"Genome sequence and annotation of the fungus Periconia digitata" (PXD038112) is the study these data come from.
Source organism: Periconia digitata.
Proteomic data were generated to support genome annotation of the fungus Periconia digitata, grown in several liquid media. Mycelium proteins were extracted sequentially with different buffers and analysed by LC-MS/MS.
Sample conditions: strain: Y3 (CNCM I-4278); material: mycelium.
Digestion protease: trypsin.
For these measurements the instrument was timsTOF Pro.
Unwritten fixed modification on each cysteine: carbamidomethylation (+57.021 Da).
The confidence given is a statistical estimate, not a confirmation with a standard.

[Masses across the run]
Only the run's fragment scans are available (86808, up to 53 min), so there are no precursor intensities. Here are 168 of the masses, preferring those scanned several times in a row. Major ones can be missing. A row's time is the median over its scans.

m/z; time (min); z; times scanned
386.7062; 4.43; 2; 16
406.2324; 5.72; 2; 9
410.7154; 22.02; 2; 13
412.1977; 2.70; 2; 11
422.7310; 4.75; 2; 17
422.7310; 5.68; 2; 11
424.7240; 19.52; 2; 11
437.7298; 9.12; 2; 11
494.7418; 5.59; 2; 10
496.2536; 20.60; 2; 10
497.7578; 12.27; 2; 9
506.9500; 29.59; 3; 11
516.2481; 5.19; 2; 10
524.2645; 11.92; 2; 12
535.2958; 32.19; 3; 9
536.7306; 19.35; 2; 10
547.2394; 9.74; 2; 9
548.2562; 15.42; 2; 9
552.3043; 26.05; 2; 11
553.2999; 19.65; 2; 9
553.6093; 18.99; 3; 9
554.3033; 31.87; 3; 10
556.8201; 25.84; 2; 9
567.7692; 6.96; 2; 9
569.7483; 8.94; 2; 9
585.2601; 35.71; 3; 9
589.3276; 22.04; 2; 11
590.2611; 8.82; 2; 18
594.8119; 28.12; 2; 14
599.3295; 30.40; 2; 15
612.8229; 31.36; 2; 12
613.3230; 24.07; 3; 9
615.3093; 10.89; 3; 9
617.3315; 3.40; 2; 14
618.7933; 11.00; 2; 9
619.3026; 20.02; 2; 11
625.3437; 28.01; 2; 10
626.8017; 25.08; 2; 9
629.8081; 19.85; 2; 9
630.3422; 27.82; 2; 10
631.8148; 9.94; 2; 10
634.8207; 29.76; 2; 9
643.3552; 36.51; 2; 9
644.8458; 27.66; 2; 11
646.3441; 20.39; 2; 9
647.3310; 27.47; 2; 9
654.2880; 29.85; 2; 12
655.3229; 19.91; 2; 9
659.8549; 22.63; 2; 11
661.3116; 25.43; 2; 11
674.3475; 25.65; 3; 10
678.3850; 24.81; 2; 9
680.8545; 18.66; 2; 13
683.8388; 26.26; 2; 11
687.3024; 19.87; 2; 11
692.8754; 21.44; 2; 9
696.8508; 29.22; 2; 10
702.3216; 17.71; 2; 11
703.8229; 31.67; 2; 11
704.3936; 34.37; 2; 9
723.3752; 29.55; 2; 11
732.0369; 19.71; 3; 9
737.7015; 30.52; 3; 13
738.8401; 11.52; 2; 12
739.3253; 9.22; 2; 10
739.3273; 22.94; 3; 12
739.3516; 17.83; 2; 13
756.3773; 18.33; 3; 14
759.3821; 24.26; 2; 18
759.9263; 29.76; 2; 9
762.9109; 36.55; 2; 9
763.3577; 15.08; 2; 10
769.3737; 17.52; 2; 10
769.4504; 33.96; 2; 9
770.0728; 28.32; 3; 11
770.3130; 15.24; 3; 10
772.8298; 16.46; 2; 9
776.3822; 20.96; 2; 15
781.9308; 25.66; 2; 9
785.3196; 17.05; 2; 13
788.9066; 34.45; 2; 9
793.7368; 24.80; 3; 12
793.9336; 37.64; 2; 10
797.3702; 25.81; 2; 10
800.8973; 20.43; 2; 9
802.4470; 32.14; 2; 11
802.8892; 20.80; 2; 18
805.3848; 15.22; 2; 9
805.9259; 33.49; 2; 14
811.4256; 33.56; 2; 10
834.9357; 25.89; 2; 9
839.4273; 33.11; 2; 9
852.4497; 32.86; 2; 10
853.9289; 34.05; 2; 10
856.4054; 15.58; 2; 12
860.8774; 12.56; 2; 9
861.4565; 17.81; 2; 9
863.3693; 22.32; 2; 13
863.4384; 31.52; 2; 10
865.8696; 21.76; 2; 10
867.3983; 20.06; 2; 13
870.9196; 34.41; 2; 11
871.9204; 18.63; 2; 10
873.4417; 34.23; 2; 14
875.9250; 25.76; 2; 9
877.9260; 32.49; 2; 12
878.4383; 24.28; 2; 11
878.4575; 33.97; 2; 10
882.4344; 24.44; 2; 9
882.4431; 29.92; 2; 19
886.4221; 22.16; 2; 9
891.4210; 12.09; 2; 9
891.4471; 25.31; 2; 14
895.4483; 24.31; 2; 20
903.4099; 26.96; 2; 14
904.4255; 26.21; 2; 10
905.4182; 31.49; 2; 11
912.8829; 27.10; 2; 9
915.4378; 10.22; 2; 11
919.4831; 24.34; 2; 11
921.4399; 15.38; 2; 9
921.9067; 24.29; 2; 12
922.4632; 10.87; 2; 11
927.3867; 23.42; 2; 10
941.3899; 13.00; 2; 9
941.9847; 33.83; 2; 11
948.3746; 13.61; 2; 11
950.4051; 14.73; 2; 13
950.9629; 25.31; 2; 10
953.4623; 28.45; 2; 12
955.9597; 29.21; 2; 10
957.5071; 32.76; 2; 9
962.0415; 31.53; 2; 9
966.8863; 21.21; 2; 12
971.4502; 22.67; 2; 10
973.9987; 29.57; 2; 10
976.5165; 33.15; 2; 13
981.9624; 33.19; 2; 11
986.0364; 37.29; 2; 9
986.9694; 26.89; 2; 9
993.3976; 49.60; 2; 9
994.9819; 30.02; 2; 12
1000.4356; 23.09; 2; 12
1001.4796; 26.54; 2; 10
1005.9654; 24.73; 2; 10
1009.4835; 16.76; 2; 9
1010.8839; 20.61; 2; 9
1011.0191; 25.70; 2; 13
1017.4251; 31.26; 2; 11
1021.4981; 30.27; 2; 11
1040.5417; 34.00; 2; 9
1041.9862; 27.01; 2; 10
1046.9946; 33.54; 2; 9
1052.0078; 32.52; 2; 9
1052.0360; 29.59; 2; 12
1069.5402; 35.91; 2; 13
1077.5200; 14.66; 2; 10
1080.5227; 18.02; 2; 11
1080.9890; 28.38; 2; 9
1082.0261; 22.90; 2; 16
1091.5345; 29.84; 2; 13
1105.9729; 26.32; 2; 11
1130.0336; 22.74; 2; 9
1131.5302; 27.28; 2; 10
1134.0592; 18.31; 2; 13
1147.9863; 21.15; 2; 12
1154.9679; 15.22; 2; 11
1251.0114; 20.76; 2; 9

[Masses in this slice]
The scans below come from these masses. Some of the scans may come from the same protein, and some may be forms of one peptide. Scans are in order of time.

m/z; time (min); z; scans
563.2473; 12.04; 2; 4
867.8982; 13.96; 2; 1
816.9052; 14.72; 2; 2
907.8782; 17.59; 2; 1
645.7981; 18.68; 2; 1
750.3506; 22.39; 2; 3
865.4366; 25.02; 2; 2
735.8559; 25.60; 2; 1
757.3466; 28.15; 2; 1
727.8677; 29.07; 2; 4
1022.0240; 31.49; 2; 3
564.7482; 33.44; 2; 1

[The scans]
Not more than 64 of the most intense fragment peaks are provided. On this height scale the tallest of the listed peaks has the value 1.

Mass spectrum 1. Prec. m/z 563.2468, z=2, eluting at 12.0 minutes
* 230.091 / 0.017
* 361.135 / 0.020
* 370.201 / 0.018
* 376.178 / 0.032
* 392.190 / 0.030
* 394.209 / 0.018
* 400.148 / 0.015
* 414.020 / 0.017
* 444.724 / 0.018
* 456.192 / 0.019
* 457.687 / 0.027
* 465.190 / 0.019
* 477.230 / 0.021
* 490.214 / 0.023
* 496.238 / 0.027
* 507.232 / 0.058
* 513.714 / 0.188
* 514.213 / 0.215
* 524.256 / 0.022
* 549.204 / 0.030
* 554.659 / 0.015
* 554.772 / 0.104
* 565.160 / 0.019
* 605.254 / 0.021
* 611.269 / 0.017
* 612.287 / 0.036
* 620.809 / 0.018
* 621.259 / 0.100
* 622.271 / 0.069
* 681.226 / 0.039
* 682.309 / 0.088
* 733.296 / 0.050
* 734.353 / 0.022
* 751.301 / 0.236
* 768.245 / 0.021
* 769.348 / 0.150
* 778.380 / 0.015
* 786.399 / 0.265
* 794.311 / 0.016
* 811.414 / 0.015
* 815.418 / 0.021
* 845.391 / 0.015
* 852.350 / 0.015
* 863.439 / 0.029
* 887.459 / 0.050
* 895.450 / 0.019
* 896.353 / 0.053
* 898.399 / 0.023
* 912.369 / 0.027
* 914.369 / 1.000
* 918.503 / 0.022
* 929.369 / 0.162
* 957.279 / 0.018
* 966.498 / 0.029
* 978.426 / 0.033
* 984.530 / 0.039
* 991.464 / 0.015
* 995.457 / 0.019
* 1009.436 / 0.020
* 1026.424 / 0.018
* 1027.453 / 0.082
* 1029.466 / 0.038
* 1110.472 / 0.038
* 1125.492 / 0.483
Interpretation: VPCSADSSFR [probable, 90%]
Source protein: Tricalbin (PDIGIT_LOCUS7504, A0A9W4XJP3)
Annotated peaks: 392.190 (y3-17); 465.190 (y8^2+); 496.238 (y4); 513.714 (y9^2+); 514.213 (y9^2+ iso1); 611.269 (y5); 682.309 (y6); 769.348 (y7); 929.369 (y8); 1026.424 (y9); 1125.492 (prec)

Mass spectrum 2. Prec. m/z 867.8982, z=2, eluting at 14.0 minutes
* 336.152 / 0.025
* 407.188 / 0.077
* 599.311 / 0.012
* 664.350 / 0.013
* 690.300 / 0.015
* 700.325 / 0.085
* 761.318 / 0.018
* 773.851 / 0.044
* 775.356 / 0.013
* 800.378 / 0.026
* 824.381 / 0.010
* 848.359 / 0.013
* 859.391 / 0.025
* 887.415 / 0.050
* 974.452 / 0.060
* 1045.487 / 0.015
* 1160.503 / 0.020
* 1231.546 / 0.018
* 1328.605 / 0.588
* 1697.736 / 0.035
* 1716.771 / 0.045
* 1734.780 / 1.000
Interpretation: TSFAPADASSSNGPNSPK [confident, 99%]
Source protein: Tricalbin (PDIGIT_LOCUS7504, A0A9W4XJP3)
Annotated peaks: 336.152 (b3); 407.188 (b4); 599.311 (y6); 690.300 (b7); 700.325 (y15^2+); 773.851 (y16^2+); 800.378 (y8); 848.359 (b9); 859.391 (prec-17^2+); 887.415 (y9); 974.452 (y10); 1045.487 (y11); 1160.503 (y12); 1231.546 (y13); 1328.605 (y14); 1734.780 (prec)

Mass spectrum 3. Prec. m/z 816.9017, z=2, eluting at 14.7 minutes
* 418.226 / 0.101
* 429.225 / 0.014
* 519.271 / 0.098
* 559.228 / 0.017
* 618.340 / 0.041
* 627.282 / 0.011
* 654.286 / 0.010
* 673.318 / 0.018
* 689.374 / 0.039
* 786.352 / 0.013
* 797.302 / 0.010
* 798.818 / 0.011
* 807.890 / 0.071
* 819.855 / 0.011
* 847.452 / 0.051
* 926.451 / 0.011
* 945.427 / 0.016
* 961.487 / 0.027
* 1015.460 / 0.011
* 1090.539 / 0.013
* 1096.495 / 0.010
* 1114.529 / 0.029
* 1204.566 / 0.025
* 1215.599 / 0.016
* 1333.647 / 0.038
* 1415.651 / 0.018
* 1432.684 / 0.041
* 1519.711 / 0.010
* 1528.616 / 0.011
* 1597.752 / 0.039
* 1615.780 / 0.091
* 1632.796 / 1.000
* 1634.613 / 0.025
Interpretation: ISVENENGTAVTPSSK [confident, 99%]
Source protein: Tricalbin (PDIGIT_LOCUS7504, A0A9W4XJP3)
Annotated peaks: 418.226 (y4); 429.225 (b4); 519.271 (y5); 618.340 (y6); 689.374 (y7); 786.352 (b7); 807.890 (prec-18^2+); 847.452 (y9); 961.487 (y10); 1015.460 (b10); 1090.539 (y11); 1114.529 (b11); 1204.566 (y12); 1215.599 (b12); 1415.651 (y14-17); 1432.684 (y14); 1519.711 (y15); 1632.796 (prec)

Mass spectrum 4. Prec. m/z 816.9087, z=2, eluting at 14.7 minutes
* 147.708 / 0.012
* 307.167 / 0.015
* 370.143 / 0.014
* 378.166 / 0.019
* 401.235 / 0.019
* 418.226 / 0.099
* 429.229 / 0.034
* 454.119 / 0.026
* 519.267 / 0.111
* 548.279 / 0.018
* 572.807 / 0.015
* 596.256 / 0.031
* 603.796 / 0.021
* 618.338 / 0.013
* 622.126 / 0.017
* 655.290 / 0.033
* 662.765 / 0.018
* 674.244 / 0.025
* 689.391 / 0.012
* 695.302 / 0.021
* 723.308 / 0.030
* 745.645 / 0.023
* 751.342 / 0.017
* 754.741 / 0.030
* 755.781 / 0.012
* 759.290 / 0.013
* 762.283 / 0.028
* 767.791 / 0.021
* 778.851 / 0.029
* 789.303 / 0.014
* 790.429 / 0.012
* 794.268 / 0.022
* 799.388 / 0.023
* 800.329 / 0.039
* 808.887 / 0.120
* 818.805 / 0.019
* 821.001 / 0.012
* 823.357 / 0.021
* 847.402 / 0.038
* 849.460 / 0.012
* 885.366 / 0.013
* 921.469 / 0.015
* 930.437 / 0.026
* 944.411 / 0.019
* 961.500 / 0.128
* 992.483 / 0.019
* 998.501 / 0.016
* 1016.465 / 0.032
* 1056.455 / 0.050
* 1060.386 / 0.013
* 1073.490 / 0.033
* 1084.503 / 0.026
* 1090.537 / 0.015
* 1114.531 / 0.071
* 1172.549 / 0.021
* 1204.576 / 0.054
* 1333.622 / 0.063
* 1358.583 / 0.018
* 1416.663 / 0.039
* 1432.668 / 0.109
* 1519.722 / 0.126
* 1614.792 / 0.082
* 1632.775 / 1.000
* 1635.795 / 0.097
The same precursor as scan 3 and at about the same time. Shared peaks include that scan's y4, y5, y6, y10, y11, y12, y14 and y15.
Interpretation: ISVENENGTAVTPSSK [confident, 99%]
Source protein: Tricalbin (PDIGIT_LOCUS7504, A0A9W4XJP3)
Annotated peaks: 401.235 (a4); 418.226 (y4); 429.229 (b4); 519.267 (y5); 618.338 (y6); 655.290 (b6-17); 689.391 (y7); 790.429 (y8); 961.500 (y10); 1073.490 (y11-17); 1090.537 (y11); 1114.531 (b11); 1204.576 (y12); 1333.622 (y13); 1432.668 (y14); 1519.722 (y15)

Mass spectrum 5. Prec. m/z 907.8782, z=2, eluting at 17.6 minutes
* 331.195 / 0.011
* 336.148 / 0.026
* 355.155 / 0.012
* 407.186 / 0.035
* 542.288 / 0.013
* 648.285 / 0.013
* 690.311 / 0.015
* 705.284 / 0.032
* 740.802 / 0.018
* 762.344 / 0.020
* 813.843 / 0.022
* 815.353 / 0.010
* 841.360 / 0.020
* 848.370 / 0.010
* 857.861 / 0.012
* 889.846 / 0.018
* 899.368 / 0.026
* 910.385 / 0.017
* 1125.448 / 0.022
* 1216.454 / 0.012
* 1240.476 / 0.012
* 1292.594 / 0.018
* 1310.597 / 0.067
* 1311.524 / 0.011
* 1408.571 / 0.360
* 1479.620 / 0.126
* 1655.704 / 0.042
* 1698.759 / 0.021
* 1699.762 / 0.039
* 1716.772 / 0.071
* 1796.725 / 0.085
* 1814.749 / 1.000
Interpretation: TSFAPADASSS[Phospho]NGPNSPK [possible, 45%] or TSFAPADASS[Phospho]SNGPNSPK [possible, 45%] or TSFAPADAS[Phospho]SSNGPNSPK [unlikely, 5%]
Source protein: Tricalbin (PDIGIT_LOCUS7504, A0A9W4XJP3)
Annotated peaks, taking the likeliest candidate: 331.195 (y3); 407.186 (b4); 542.288 (y5); 690.311 (b7); 813.843 (y16^2+); 848.370 (b9); 899.368 (prec-17^2+); 1125.448 (y11); 1216.454 (b12); 1240.476 (y12); 1310.597 (y14-98); 1311.524 (y13); 1408.571 (y14); 1479.620 (y15); 1814.749 (prec)

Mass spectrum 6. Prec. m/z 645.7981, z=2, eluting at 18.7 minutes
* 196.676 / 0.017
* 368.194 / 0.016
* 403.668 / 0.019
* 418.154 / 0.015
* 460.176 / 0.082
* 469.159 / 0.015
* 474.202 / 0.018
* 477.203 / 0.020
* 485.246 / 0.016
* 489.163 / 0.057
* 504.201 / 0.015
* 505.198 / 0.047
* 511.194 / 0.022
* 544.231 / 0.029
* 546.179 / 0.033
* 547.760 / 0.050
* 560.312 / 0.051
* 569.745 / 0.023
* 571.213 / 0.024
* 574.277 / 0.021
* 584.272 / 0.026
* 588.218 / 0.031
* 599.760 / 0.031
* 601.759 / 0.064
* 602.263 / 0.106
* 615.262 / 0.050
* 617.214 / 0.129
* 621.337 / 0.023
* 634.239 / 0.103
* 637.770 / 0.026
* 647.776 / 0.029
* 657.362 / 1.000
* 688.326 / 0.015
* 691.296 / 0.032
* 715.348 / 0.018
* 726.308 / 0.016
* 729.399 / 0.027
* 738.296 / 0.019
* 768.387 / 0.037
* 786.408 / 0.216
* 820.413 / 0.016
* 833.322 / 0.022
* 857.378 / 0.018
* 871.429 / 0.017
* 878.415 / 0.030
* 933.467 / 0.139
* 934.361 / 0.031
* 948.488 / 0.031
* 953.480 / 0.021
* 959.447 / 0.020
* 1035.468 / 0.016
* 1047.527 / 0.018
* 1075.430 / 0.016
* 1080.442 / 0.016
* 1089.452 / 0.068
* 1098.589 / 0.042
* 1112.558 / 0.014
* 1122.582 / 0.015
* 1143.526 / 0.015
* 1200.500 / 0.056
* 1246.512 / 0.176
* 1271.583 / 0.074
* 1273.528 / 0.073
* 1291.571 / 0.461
Interpretation: GADNFEPGTNLR [probable, 90%]
Source protein: Tricalbin (PDIGIT_LOCUS7504, A0A9W4XJP3)
Annotated peaks: 477.203 (a5); 505.198 (b5); 560.312 (y5); 617.214 (b6-17); 634.239 (b6); 657.362 (y6); 768.387 (y7-18); 786.408 (y7); 933.467 (y8); 1047.527 (y9)

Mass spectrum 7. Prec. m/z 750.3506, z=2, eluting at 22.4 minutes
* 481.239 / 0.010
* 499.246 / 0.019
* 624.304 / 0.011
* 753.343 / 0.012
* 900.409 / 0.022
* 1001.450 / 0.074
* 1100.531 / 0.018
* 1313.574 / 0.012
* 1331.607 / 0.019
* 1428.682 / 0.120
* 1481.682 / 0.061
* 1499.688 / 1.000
Interpretation: APSGSVTFENESFK [confident, 99%]
Source protein: Tricalbin (PDIGIT_LOCUS7504, A0A9W4XJP3)
Annotated peaks: 481.239 (b6-18); 499.246 (b6); 624.304 (y5); 753.343 (y6); 900.409 (y7); 1001.450 (y8); 1100.531 (y9); 1331.607 (y12); 1428.682 (y13)

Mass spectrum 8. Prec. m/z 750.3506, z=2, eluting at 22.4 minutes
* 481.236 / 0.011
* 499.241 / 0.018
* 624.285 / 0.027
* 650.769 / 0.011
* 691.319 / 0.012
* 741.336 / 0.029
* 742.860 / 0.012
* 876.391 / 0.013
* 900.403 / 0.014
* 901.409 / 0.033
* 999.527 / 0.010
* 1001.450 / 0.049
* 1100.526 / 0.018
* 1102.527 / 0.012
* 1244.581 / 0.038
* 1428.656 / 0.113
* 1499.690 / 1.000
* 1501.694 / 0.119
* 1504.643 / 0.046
The same precursor as scan 7 and at about the same time. The peaks in common include that scan's y7, y8, y9 and y13.
Interpretation: APSGSVTFENESFK [probable, 90%]
Source protein: Tricalbin (PDIGIT_LOCUS7504, A0A9W4XJP3)
Annotated peaks: 481.236 (b6-18); 741.336 (prec-18^2+); 900.403 (y7); 1001.450 (y8); 1100.526 (y9); 1244.581 (y11); 1428.656 (y13); 1499.690 (prec)

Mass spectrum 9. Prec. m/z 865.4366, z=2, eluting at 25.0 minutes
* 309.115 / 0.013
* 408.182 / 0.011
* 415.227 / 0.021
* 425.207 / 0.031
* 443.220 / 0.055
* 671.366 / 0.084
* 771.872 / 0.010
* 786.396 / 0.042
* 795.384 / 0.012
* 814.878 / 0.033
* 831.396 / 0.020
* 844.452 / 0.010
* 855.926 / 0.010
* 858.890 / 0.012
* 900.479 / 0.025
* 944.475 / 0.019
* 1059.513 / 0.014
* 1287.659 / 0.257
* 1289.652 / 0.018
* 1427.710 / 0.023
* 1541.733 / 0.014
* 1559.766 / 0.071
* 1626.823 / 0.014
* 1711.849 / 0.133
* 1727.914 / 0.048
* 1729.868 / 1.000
Interpretation: VANGTPYQLDPAQVEK [probable, 90%]
Source protein: Ribosomal protein L1 (PDIGIT_LOCUS4276, A0A9W4U7M7)
Annotated peaks: 415.227 (a5); 425.207 (b5-18); 443.220 (b5); 671.366 (y6); 771.872 (y14-17^2+); 786.396 (y7); 831.396 (b8); 944.475 (b9); 1059.513 (b10); 1287.659 (y11); 1427.710 (y13-18); 1541.733 (y14-18); 1559.766 (y14); 1729.868 (prec)

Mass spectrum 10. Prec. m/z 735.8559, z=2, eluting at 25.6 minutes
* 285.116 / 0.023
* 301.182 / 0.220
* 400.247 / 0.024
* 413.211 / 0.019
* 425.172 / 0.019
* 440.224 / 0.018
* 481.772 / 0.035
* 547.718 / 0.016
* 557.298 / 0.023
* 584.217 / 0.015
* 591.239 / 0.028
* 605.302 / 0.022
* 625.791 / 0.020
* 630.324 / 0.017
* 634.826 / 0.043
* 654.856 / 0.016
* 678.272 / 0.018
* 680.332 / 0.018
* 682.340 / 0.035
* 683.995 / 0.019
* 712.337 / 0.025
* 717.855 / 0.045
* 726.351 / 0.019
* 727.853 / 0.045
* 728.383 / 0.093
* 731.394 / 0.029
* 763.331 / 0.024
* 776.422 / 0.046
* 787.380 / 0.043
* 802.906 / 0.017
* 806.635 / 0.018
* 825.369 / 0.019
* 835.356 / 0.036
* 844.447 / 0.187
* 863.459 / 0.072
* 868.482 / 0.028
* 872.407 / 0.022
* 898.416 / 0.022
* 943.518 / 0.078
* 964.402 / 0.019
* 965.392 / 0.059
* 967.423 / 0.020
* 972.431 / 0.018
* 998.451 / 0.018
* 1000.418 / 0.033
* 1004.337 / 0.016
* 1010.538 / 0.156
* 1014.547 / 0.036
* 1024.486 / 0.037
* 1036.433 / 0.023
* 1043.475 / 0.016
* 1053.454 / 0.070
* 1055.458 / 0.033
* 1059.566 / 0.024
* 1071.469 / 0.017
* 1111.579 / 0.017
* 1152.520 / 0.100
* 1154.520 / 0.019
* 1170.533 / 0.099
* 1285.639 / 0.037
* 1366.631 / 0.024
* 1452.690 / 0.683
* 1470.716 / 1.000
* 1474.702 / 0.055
Interpretation: QGSSTFSGTFAVPGK [confident, 99%]
Source protein: Tricalbin (PDIGIT_LOCUS7504, A0A9W4XJP3)
Annotated peaks: 301.182 (y3); 591.239 (b6-17); 678.272 (b7-17); 776.422 (y8); 835.356 (b9-18); 863.459 (y9); 972.431 (a10); 1000.418 (b10); 1010.538 (y10); 1043.475 (a11); 1053.454 (b11-18); 1071.469 (b11); 1111.579 (y11); 1152.520 (b12-18); 1170.533 (b12); 1285.639 (y13); 1470.716 (prec)

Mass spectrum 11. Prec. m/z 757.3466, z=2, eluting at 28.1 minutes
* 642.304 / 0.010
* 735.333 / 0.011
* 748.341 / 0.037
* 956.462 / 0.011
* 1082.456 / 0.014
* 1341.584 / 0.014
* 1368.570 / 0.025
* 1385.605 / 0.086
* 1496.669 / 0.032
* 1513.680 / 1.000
Interpretation: unassigned

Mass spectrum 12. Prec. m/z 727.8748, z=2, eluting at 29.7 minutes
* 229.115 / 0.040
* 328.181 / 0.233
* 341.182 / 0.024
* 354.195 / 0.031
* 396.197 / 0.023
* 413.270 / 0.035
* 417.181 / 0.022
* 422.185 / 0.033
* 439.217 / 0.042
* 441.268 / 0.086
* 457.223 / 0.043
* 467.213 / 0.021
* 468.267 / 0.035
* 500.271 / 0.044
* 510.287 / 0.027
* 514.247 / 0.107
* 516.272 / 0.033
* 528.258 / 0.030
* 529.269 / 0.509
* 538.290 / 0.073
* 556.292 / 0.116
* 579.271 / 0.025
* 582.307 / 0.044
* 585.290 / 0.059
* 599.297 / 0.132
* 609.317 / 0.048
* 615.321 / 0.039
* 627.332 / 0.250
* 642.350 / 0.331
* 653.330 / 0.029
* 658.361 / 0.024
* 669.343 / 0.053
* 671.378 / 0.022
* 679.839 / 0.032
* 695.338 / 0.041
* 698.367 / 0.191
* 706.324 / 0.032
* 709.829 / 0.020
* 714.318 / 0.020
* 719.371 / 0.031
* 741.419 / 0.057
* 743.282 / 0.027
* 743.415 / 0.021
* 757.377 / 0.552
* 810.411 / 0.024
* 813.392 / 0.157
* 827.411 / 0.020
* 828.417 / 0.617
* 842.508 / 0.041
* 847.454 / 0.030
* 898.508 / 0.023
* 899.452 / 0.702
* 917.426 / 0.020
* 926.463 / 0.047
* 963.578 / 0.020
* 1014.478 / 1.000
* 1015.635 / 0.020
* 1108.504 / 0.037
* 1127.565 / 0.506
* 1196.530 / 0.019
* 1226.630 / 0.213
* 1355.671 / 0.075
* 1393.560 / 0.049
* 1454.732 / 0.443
Interpretation: VEVLDAADLPAADR [confident, 99%]
Source protein: Tricalbin (PDIGIT_LOCUS7504, A0A9W4XJP3)
Annotated peaks: 229.115 (b2); 328.181 (b3); 413.270 (a4); 441.268 (b4); 457.223 (int EVLD); 529.269 (y5); 538.290 (b5-18); 556.292 (b5); 609.317 (b6-18); 627.332 (b6); 642.350 (y6); 698.367 (b7); 757.377 (y7); 810.411 (y8-18); 813.392 (b8); 828.417 (y8); 899.452 (y9); 1014.478 (y10); 1127.565 (y11); 1226.630 (y12); 1355.671 (y13); 1454.732 (prec)

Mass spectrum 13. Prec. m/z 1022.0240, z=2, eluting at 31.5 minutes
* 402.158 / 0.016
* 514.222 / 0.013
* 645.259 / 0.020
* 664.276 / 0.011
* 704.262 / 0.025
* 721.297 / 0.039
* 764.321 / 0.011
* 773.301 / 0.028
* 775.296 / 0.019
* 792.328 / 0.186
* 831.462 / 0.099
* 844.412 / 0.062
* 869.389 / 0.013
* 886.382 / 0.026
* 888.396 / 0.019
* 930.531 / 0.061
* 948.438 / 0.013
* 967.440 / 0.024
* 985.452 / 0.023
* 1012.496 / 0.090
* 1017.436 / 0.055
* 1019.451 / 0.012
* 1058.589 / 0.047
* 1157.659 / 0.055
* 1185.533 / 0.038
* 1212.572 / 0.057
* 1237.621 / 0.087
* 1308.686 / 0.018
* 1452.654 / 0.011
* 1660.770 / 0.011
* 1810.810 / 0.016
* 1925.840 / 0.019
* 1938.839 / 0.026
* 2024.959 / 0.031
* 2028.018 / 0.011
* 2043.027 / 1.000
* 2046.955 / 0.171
Interpretation: DQGSGAEQIVQVGQGTVTLR [probable, 90%]
Source protein: Tricalbin (PDIGIT_LOCUS7504, A0A9W4XJP3)
Annotated peaks: 773.301 (b8); 831.462 (y8); 886.382 (b9); 930.531 (y9); 967.440 (b10-18); 985.452 (b10); 1058.589 (y10); 1157.659 (y11); 1212.572 (b12); 2043.027 (prec)

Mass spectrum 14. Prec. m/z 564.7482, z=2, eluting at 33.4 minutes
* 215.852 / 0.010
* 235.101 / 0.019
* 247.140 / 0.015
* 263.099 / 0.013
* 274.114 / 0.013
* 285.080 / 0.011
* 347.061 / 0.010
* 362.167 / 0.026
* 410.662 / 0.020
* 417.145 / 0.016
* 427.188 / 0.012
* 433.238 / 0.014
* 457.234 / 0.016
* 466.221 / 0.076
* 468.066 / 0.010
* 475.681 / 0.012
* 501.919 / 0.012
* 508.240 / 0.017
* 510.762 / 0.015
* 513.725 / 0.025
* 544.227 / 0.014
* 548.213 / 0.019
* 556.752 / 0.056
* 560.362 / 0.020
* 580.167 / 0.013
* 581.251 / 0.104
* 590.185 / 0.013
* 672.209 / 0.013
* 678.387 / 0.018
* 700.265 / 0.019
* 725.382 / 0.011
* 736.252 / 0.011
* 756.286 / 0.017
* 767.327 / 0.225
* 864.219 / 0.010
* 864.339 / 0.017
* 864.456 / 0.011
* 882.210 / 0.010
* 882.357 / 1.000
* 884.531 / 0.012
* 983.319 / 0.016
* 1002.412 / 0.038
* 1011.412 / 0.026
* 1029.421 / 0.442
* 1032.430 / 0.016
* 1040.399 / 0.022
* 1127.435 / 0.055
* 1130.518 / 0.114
Interpretation: VFDWDFGDK [confident, 99%]
Source protein: Tricalbin (PDIGIT_LOCUS7504, A0A9W4XJP3)
Annotated peaks: 247.140 (b2); 263.099 (int FD); 362.167 (b3); 466.221 (y4); 581.251 (y5); 767.327 (y6); 864.339 (y7-18); 882.357 (y7); 1011.412 (y8-18); 1029.421 (y8)

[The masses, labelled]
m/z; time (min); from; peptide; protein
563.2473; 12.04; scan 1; VPCSADSSFR; Tricalbin (A0A9W4XJP3)
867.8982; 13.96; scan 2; TSFAPADASSSNGPNSPK; Tricalbin (A0A9W4XJP3)
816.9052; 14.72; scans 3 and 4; ISVENENGTAVTPSSK; Tricalbin (A0A9W4XJP3)
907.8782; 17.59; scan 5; TSFAPADASSS[Phospho]NGPNSPK (site uncertain); Tricalbin (A0A9W4XJP3)
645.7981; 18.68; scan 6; GADNFEPGTNLR; Tricalbin (A0A9W4XJP3)
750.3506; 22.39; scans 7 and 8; APSGSVTFENESFK; Tricalbin (A0A9W4XJP3)
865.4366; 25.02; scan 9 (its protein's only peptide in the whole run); VANGTPYQLDPAQVEK; Ribosomal protein L1 (A0A9W4U7M7) (rests on one peptide)
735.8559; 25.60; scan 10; QGSSTFSGTFAVPGK; Tricalbin (A0A9W4XJP3)
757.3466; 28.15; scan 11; unknown; -
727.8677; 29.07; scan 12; VEVLDAADLPAADR; Tricalbin (A0A9W4XJP3)
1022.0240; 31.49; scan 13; DQGSGAEQIVQVGQGTVTLR; Tricalbin (A0A9W4XJP3)
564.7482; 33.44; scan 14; VFDWDFGDK; Tricalbin (A0A9W4XJP3)

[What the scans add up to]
- Scans 1, 2, 3, 4, 5, 6, 7, 8, 10, 12, 13 and 14: 9 peptides of Tricalbin (PDIGIT_LOCUS7504, A0A9W4XJP3). These scans cover residues 1117-1130, 1181-1189, 1238-1252, 1312-1327, 1361-1372, 1394-1417 and 1441-1478 of its 1501 residues.